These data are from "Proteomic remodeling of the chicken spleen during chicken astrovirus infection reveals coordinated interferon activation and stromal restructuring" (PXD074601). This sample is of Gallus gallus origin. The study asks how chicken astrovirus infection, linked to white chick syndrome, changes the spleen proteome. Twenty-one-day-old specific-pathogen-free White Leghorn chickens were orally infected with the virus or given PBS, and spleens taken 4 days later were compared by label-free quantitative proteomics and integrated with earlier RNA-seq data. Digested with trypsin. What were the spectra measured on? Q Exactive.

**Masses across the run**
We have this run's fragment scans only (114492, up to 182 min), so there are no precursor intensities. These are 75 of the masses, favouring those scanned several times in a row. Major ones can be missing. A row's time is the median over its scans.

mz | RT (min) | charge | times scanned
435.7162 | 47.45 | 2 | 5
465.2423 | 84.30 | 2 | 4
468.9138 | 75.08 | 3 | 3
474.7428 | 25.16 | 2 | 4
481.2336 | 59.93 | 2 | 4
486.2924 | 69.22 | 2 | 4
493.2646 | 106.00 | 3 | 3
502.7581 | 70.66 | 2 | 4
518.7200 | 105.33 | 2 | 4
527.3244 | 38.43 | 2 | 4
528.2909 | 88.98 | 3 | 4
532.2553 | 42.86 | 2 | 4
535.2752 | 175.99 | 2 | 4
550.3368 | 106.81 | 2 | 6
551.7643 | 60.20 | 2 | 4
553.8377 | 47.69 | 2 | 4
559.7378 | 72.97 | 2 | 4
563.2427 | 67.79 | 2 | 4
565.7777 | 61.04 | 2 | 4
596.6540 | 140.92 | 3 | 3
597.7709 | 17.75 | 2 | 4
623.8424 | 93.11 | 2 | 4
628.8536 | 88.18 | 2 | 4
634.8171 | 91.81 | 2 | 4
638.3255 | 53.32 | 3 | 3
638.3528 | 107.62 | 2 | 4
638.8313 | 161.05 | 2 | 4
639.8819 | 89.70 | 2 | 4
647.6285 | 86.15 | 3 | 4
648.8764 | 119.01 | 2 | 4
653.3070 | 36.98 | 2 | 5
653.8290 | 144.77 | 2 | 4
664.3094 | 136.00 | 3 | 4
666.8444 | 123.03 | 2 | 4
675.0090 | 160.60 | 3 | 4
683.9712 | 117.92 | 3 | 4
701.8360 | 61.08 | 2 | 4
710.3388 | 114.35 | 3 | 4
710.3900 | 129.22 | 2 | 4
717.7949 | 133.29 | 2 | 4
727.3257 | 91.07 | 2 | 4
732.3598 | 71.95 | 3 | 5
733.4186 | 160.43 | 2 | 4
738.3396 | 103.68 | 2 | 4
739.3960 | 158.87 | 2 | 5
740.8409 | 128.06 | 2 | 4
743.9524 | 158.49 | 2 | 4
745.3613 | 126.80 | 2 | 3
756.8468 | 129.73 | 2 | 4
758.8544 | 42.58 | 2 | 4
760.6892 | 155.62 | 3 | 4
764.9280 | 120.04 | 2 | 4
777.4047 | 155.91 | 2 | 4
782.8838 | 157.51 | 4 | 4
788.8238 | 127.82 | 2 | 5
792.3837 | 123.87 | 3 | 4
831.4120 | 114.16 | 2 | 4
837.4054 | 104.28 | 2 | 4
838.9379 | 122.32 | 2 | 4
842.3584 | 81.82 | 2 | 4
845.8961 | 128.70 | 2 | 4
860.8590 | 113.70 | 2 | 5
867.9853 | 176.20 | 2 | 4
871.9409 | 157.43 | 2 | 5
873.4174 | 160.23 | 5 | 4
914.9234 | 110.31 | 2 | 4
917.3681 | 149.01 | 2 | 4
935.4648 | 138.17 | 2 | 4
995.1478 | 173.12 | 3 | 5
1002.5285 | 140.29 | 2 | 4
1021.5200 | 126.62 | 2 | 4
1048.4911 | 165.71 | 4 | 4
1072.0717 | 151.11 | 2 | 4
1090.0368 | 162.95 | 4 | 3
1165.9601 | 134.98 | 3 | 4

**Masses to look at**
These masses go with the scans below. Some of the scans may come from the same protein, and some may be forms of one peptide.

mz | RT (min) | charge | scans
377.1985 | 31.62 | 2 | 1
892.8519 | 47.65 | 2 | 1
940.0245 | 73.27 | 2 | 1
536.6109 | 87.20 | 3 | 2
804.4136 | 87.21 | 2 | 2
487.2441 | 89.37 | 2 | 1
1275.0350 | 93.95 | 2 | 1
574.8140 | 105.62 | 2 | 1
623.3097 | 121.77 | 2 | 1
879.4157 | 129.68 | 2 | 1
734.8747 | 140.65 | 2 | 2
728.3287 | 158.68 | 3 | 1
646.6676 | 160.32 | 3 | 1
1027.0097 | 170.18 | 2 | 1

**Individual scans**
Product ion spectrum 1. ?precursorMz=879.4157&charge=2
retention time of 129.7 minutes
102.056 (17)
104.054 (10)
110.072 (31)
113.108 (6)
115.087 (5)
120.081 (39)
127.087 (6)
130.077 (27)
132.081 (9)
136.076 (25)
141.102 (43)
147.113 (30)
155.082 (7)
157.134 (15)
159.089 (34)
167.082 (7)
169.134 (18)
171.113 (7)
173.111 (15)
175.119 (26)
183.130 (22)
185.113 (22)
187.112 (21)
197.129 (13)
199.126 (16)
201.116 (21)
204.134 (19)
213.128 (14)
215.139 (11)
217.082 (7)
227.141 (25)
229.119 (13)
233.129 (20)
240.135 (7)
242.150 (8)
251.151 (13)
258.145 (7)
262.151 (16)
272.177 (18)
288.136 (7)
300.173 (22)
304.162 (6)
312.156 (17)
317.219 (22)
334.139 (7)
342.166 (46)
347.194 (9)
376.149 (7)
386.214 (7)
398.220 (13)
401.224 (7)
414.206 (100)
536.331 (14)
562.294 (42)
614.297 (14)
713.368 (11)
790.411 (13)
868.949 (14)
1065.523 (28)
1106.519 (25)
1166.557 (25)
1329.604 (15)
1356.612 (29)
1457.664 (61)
Assigned peaks: 102.056 -> immonium E, 120.081 -> immonium F, 136.076 -> immonium Y, 159.089 -> immonium W, 272.177 -> a2, 300.173 -> b2, 304.162 -> y2, 401.224 -> b3, 614.297 -> y4, 713.368 -> y5, 1106.519 -> y8, 1356.612 -> y10, 1457.664 -> y11
Peptide: IWTSYTEYVFYRE isolated at M+1 (prob. 99%)

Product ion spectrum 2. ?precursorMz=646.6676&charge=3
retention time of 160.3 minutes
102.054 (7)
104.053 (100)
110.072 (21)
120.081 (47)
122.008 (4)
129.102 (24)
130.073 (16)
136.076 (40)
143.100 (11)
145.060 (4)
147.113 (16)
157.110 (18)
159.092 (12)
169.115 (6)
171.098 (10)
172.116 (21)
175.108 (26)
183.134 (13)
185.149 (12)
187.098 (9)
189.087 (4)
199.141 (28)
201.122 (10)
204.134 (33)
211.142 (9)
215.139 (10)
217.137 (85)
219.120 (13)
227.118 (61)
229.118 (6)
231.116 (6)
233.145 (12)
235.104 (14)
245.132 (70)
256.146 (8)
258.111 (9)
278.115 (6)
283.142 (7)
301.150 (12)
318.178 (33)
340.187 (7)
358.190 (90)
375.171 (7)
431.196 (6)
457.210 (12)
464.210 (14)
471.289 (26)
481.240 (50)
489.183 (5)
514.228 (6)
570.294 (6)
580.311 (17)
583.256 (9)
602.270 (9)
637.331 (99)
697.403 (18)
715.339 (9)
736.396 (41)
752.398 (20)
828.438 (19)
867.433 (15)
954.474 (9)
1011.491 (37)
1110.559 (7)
Assigned peaks: 102.054 -> immonium E, 104.053 -> immonium M, 129.102 -> y1-H2O, 136.076 -> immonium Y, 145.060 -> internal-GS, 147.113 -> y1, 204.134 -> y2, 217.137 -> a2, 227.118 -> b2-H2O, 231.116 -> internal-MV, 245.132 -> b2, 278.115 -> internal-YN, 301.150 -> y3-NH3, 318.178 -> y3, 340.187 -> internal-LPE, 375.171 -> internal-MVGS, 457.210 -> internal-PEMV, 464.210 -> y4-NH3, 481.240 -> y4, 580.311 -> y5, 637.331 -> y6, 697.403 -> b6, 736.396 -> y7, 828.438 -> b7, 867.433 -> y8, 954.474 -> y9, 1011.491 -> y10, 1110.559 -> y11
Peptide: MIILPEMVGSMVGVYNGK (prob. 99%)

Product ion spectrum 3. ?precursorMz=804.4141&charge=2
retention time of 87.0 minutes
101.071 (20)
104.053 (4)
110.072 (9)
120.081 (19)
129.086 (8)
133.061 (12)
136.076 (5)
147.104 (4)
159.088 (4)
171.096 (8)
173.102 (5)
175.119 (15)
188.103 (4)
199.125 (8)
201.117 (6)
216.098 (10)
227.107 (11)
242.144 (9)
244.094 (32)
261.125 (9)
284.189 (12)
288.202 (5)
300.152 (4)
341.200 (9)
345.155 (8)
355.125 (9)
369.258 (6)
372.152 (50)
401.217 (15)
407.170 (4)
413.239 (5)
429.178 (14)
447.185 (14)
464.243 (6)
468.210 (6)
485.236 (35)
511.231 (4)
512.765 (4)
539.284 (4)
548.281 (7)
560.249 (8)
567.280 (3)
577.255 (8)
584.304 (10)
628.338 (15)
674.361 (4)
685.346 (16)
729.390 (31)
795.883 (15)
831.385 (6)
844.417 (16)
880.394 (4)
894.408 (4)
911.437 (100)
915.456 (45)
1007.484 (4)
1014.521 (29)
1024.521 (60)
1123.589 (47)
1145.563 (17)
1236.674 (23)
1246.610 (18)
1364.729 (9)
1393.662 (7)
Assigned peaks: 101.071 -> immonium Q, 110.072 -> immonium H, 120.081 -> immonium F, 175.119 -> y1, 216.098 -> a2, 244.094 -> b2, 355.125 -> b3-NH3, 372.152 -> b3, 401.217 -> y3, 468.210 -> b4-NH3, 485.236 -> b4, 511.231 -> internal-PEHF, 512.765 -> y8++, 548.281 -> y4, 567.280 -> b5-NH3, 584.304 -> b5, 674.361 -> y11-NH3++, 685.346 -> y5, 894.408 -> y7-NH3, 911.437 -> y7, 1024.521 -> y8, 1123.589 -> y9, 1236.674 -> y10, 1364.729 -> y11
Peptide: DQQLVLPEHFPER (prob. 99%)
Apparently also in the isolation window: QSFTMVADTPENLR, 2+, precursor 804.89. Ions: 288.202 -> y2, 628.338 -> y5, 729.390 -> y6, 844.417 -> y7, 915.456 -> y8, 1014.521 -> y9, 1145.563 -> y10, 1246.610 -> y11

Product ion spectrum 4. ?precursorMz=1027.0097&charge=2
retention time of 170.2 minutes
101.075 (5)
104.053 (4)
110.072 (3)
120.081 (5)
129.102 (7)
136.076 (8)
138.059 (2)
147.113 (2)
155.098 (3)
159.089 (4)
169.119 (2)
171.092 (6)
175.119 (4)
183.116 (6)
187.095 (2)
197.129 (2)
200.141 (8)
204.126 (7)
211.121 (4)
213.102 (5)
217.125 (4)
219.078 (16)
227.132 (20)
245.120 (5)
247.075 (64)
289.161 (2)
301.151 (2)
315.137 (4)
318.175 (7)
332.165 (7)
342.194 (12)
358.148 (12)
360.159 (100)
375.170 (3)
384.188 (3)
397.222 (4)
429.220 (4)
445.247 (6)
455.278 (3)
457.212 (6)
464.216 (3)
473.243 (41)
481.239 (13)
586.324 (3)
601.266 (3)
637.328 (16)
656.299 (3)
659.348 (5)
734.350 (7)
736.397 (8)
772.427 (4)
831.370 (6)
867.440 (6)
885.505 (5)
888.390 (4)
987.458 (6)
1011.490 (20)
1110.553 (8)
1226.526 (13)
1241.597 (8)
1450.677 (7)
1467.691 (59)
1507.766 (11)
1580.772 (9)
Relative to scan 2, the neutral mass is about 115.02 Da heavier. Recurring here: scan 2's y1, y3, y4, y6, y7, y8, y10 and y11. Moved by the same mass: scan 2's b2 to 360.159 (b3 here).
Assigned peaks: 104.053 -> immonium M, 129.102 -> y1-H2O, 136.076 -> immonium Y, 147.113 -> y1, 219.078 -> a2, 247.075 -> b2, 301.151 -> y3-NH3, 318.175 -> y3, 332.165 -> a3, 360.159 -> b3, 375.170 -> internal-MVGS, 445.247 -> a4, 457.212 -> internal-PEMV, 464.216 -> y4-NH3, 473.243 -> b4, 481.239 -> y4, 586.324 -> b5, 601.266 -> internal-PEMVGS, 637.328 -> y6, 734.350 -> y14++, 736.397 -> y7, 867.440 -> y8, 1011.490 -> y10, 1110.553 -> y11, 1241.597 -> y12, 1450.677 -> y14-NH3, 1467.691 -> y14, 1580.772 -> y15
Peptide: DMIILPEMVGSMVGVYNGK (prob. 99%)

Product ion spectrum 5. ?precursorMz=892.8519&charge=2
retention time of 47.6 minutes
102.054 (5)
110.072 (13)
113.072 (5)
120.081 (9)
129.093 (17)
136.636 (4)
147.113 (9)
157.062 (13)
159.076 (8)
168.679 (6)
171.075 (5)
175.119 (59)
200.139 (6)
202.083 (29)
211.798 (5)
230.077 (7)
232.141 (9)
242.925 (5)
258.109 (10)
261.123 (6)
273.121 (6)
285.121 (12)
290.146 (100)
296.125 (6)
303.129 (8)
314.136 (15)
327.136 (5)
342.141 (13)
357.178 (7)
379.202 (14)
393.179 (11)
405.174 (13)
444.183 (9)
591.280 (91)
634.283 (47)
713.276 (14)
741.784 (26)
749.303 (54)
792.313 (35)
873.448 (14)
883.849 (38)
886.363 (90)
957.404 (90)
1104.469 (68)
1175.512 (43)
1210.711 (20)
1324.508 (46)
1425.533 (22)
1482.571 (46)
Assigned peaks: 110.072 -> immonium H, 120.081 -> immonium F, 159.076 -> internal-TG, 175.119 -> y1, 202.083 -> b2, 273.121 -> y2-NH3, 285.121 -> b3-H2O, 290.146 -> y2, 303.129 -> b3, 342.141 -> b4-H2O, 405.174 -> y3, 634.283 -> y5, 713.276 -> y12++, 741.784 -> y13++, 749.303 -> y6, 792.313 -> y14++, 883.849 -> precursor-H2O++, 886.363 -> y7, 957.404 -> y8, 1104.469 -> y9, 1175.512 -> y10, 1324.508 -> y11, 1425.533 -> y12, 1482.571 -> y13
Peptide: NSTGTC[Methylthio]AFAHDQTDDR (prob. 99%)

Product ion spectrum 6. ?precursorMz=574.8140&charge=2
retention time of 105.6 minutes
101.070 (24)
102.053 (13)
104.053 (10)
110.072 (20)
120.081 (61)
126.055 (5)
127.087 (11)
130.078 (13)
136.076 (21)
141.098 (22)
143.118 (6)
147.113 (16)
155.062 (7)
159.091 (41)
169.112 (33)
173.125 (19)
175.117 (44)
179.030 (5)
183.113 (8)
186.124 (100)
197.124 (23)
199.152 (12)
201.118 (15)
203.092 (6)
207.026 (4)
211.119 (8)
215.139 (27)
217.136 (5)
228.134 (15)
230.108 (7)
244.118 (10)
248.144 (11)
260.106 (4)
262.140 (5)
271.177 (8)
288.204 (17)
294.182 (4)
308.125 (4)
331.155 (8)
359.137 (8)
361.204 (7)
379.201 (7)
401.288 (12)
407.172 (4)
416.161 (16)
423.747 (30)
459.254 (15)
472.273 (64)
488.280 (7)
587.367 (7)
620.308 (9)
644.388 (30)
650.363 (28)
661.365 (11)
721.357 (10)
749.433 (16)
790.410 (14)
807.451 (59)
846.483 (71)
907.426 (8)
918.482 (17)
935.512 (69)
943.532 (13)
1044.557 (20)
Assigned peaks: 101.070 -> immonium Q, 136.076 -> immonium Y, 159.091 -> immonium W, 175.117 -> y1, 186.124 -> a2, 271.177 -> y2-NH3, 288.204 -> y2, 401.288 -> y3, 407.172 -> internal-YGW, 587.367 -> y4, 644.388 -> y5, 807.451 -> y6, 918.482 -> y7-NH3, 935.512 -> y7
Peptide: NVQYGWLIR (prob. 99%)
Apparently also in the isolation window: GC[Methylthio]PPVFNTLR, 2+, precursor 575.28. Ions: 207.026 -> b2, 650.363 -> y5, 749.433 -> y6, 846.483 -> y7, 943.532 -> y8

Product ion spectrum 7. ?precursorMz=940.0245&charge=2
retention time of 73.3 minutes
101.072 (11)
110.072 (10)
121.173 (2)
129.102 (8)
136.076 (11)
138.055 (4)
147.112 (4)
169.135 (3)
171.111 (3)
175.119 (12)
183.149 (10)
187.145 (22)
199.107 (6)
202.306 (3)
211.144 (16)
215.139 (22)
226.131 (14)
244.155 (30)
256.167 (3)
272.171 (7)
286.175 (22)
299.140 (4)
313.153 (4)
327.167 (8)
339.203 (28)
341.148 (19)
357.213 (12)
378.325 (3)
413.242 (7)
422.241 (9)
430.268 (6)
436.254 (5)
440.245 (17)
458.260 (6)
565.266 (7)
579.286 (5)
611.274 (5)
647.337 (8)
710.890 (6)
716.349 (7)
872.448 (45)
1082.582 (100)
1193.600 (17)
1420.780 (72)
Assigned peaks: 101.072 -> immonium Q, 129.102 -> y1-H2O, 147.112 -> y1, 171.111 -> internal-TP-CO, 183.149 -> internal-PI-CO, 187.145 -> a2, 199.107 -> internal-TP, 211.144 -> internal-PI, 215.139 -> b2, 256.167 -> internal-IAA, 286.175 -> b3, 339.203 -> b4-H2O, 357.213 -> b4, 430.268 -> a5, 436.254 -> internal-PIQP, 440.245 -> b5-H2O, 458.260 -> b5, 647.337 -> y6, 710.890 -> y13++, 872.448 -> y8, 1082.582 -> y10, 1420.780 -> y13
Peptide: TIAATPIQPLPQSQSTPK isolated at M+1 (prob. 90%)

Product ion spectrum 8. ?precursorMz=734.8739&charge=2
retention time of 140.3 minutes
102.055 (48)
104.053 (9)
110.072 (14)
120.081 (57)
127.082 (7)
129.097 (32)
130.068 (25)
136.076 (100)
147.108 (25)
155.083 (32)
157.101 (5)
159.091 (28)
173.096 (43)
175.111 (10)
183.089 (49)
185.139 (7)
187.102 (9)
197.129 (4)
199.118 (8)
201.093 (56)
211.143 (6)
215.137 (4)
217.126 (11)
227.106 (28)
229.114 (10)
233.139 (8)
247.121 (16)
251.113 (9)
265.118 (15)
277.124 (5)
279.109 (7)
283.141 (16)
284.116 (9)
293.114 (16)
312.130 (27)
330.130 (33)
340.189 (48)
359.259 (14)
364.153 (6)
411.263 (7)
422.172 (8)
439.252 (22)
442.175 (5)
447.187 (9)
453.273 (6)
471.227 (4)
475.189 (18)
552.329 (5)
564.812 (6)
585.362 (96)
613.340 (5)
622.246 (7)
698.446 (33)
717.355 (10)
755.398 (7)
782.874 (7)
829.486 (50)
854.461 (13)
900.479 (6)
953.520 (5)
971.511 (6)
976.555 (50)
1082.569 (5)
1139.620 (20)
Assigned peaks: 102.055 -> a1, 104.053 -> immonium M, 120.081 -> immonium F, 136.076 -> immonium Y, 211.143 -> internal-LP, 265.118 -> internal-EY-CO, 293.114 -> internal-EY, 330.130 -> b3, 340.189 -> internal-LPE, 364.153 -> internal-AEY, 453.273 -> internal-LPEL, 471.227 -> internal-MLPE, 585.362 -> y5, 622.246 -> b5-H2O, 698.446 -> y6, 829.486 -> y7, 976.555 -> y8, 1139.620 -> y9
Peptide: EAEYFMLPELVK (prob. 99%)

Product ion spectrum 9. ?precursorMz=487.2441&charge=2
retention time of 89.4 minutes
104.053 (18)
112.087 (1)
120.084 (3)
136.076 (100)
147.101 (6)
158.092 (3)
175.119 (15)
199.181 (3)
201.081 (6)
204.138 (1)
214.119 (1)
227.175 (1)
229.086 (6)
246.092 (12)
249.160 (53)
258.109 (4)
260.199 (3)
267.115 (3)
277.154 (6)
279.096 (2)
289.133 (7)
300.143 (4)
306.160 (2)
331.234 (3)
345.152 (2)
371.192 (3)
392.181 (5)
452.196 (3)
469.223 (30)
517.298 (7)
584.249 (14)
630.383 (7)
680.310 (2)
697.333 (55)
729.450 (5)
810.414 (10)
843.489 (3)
Assigned peaks: 104.053 -> immonium M, 112.087 -> immonium R-NH3, 136.076 -> immonium Y, 158.092 -> y1-NH3, 175.119 -> y1, 199.181 -> internal-IL-CO, 227.175 -> internal-IL, 249.160 -> a2, 277.154 -> b2, 279.096 -> internal-DY, 289.133 -> y2-NH3, 306.160 -> y2, 392.181 -> internal-LDY, 452.196 -> y3-NH3, 469.223 -> y3, 584.249 -> y4, 680.310 -> y5-NH3, 697.333 -> y5, 810.414 -> y6
Peptide: YILDYMR (prob. 99%)
Apparently also in the isolation window: MNVLADALK, 2+, precursor 487.77. Ions: 246.092 -> b2, 260.199 -> y2, 331.234 -> y3, 517.298 -> y5, 630.383 -> y6, 729.450 -> y7, 843.489 -> y8

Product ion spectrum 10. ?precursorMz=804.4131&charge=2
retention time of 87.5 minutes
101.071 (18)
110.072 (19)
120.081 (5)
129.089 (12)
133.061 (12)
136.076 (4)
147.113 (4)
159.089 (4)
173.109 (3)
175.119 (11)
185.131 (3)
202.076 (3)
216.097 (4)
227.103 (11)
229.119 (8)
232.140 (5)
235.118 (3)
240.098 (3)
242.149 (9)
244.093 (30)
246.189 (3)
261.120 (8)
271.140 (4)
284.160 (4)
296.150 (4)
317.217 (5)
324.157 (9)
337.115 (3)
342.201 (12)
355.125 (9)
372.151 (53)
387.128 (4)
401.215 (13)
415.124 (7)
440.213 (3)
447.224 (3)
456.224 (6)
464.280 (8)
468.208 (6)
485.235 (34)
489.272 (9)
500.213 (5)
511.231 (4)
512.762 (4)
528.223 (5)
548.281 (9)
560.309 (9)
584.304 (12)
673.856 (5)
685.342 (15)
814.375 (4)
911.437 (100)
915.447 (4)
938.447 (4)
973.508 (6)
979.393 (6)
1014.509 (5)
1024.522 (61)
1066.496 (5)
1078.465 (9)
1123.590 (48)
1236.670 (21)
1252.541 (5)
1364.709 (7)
The same precursor as scan 3. The peaks in common include scan 3's y3, y4, y5, y7, y8, y8++, y9 and y10.
Assigned peaks: 101.071 -> immonium Q, 110.072 -> immonium H, 120.081 -> immonium F, 175.119 -> y1, 216.097 -> a2, 227.103 -> internal-PE, 242.149 -> internal-QL, 244.093 -> b2, 355.125 -> b3-NH3, 372.151 -> b3, 401.215 -> y3, 456.224 -> y7++, 468.208 -> b4-NH3, 485.235 -> b4, 511.231 -> internal-PEHF, 512.762 -> y8++, 548.281 -> y4, 584.304 -> b5, 685.342 -> y5, 911.437 -> y7, 1024.522 -> y8, 1123.590 -> y9, 1236.670 -> y10
Peptide: DQQLVLPEHFPER (prob. 99%)

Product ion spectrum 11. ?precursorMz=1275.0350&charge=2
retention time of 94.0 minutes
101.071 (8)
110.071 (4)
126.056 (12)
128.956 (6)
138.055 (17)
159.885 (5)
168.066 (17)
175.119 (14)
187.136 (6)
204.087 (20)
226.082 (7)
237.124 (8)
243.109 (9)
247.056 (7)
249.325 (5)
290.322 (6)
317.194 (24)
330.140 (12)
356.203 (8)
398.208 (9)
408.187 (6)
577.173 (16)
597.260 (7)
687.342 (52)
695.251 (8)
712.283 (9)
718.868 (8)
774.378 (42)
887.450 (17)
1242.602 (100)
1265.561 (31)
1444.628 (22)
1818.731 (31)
Assigned peaks: 101.071 -> a1, 175.119 -> y1, 226.082 -> b2-NH3, 243.109 -> b2, 247.056 -> internal-PC[Methylthio], 317.194 -> y3, 330.140 -> b3, 577.173 -> internal-PC[Methylthio]QSD, 597.260 -> b6-H2O, 687.342 -> y7, 712.283 -> b7-H2O, 774.378 -> y8, 887.450 -> y9, 1242.602 -> y12, 1444.628 -> y14, 1818.731 -> y17
Peptide: QNSLGDDPC[Methylthio]QSDPEELSPSADAAR isolated at M+1 (prob. 90%)

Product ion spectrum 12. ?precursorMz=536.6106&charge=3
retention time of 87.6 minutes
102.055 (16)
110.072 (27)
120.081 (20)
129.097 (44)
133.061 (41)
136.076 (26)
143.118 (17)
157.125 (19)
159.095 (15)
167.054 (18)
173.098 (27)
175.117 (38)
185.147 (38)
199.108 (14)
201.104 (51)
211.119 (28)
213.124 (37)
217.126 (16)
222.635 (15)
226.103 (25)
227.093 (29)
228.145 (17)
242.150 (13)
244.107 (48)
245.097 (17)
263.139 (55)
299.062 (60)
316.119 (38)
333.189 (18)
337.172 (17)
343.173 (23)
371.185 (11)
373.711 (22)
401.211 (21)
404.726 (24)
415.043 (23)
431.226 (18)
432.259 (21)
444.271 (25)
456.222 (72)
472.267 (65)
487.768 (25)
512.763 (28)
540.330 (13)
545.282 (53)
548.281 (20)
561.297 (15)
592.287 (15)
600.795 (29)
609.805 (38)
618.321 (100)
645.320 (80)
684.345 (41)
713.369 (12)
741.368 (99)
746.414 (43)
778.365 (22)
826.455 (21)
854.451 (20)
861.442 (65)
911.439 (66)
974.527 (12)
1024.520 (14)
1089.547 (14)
The same neutral mass as scan 10, in a different charge state and at about the same time. Recurring here: scan 10's y1, y3, y4, y7, y7++, y8 and y8++.
Assigned peaks: 102.055 -> immonium E, 110.072 -> immonium H, 120.081 -> immonium F, 175.117 -> y1, 343.173 -> y5++, 401.211 -> y3, 456.222 -> y7++, 512.763 -> y8++, 548.281 -> y4, 911.439 -> y7, 1024.520 -> y8
Peptide: DQQLVLPEHFPER (prob. 99%)
Apparently also in the isolation window: ARPFPDGLAEDIDKGEVSAR, 4+, precursor 536.53. Ions: 228.145 -> b2, 333.189 -> y3, 432.259 -> y4, 472.267 -> b4, 561.297 -> y5, 618.321 -> y6, 684.345 -> b6, 741.368 -> b7, 746.414 -> y7, 854.451 -> b8, 861.442 -> y8, 974.527 -> y9, 1089.547 -> y10

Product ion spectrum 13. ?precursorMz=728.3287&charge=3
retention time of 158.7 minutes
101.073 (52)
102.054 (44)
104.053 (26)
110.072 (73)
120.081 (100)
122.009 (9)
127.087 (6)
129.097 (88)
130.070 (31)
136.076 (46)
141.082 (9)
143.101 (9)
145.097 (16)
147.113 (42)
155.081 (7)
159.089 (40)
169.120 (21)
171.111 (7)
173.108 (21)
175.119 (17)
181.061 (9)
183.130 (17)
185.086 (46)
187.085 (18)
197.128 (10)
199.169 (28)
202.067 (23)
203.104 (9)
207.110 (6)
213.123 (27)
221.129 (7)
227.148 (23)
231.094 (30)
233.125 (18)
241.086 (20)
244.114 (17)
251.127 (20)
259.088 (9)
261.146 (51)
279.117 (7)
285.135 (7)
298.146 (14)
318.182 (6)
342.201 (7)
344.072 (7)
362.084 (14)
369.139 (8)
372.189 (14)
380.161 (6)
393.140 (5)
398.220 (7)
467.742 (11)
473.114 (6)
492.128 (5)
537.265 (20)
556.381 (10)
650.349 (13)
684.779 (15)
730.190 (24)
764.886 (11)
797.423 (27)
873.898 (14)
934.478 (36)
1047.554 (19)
Assigned peaks: 101.073 -> a1, 102.054 -> immonium E, 110.072 -> immonium H, 120.081 -> immonium F, 147.113 -> y1, 362.084 -> b3-NH3, 372.189 -> y3-H2O, 398.220 -> internal-LHF, 467.742 -> y7++, 537.265 -> y4, 650.349 -> y5, 684.779 -> b11-H2O++, 764.886 -> y12-H2O++, 797.423 -> y6, 934.478 -> y7, 1047.554 -> y8
Peptide: QC[Methylthio]TEEEQELLHFLFENK (prob. 90%)

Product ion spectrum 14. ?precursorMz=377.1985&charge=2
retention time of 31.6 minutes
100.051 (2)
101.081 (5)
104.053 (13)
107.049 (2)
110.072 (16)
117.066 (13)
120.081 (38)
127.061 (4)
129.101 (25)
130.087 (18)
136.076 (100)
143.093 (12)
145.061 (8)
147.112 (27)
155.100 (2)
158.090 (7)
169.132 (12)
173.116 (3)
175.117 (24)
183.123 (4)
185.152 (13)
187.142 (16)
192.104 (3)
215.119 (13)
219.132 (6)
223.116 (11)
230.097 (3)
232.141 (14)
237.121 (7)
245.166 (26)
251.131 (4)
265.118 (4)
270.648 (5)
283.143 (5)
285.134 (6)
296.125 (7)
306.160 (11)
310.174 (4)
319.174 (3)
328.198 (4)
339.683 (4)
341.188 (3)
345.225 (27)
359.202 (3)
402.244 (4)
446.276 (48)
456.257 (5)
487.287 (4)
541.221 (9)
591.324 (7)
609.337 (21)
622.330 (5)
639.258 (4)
Assigned peaks: 117.066 -> a2, 136.076 -> immonium Y, 145.061 -> b2, 175.117 -> y1, 232.141 -> y2, 265.118 -> internal-YT, 328.198 -> y3-NH3, 339.683 -> y6-H2O++, 345.225 -> y3, 446.276 -> y4, 591.324 -> y5-H2O, 609.337 -> y5
Peptide: GSYTLGR (prob. 95%)

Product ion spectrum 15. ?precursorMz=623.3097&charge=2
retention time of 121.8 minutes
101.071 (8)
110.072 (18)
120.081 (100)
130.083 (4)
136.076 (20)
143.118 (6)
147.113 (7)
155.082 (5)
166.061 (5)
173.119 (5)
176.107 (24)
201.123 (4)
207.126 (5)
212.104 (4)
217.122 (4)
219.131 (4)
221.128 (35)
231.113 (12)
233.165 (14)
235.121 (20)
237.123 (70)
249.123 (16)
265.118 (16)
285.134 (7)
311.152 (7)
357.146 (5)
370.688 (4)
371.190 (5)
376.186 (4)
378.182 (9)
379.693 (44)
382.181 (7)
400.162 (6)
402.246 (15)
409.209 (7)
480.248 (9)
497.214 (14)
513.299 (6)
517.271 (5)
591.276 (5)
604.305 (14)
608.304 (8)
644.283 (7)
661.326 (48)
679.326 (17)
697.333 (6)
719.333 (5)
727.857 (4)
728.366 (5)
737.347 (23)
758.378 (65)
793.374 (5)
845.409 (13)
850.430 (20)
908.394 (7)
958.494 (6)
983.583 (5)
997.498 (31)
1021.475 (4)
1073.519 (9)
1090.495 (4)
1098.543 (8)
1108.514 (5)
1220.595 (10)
Assigned peaks: 101.071 -> immonium Q, 120.081 -> immonium F, 147.113 -> y1, 221.128 -> a2, 231.113 -> b2-H2O, 249.123 -> b2, 371.190 -> internal-LEQ, 378.182 -> b3-H2O, 409.209 -> y3, 480.248 -> y4, 591.276 -> y5-NH3, 608.304 -> y5, 719.333 -> y6-H2O, 737.347 -> y6, 850.430 -> y7, 997.498 -> y8, 1098.543 -> y9
Peptide: FTFLEQAFDK (prob. 99%)

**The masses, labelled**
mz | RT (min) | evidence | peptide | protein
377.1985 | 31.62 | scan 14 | GSYTLGR | KCTD12B
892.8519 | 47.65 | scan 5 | NSTGTC[Methylthio]AFAHDQTDDR | KCTD12B
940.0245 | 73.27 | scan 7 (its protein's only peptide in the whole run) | TIAATPIQPLPQSQSTPK isolated at M+1 | POU2F1 (rests on one peptide)
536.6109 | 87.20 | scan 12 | DQQLVLPEHFPER | KCTD12B
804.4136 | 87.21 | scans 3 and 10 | DQQLVLPEHFPER | KCTD12B
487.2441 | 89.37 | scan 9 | YILDYMR | KCTD12B
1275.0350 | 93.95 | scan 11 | QNSLGDDPC[Methylthio]QSDPEELSPSADAAR isolated at M+1 | KCTD12B
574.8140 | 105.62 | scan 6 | NVQYGWLIR | MT-CYB
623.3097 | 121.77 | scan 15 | FTFLEQAFDK | KCTD12B
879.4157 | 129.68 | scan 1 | IWTSYTEYVFYRE isolated at M+1 | KCTD12B
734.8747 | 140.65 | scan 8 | EAEYFMLPELVK | KCTD12B
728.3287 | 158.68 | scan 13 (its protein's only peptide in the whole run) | QC[Methylthio]TEEEQELLHFLFENK | CDC16 (rests on one peptide)
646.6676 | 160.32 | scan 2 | MIILPEMVGSMVGVYNGK | RPS15
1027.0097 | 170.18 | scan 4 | DMIILPEMVGSMVGVYNGK | RPS15

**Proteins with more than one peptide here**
- Scans 1, 3, 5, 8, 9, 10, 11, 12, 14 and 15: 8 peptides of BTB domain-containing protein (KCTD12B, A0A1L1RYG0). These scans cover residues 77-96, 102-113, 122-145, 187-193, 245-254 and 266-294 of its 294 residues.
- Scans 2 and 4: 2 peptides of Small ribosomal subunit protein uS19 (RPS15, P62846). These scans cover residues 82-100 of its 145 residues.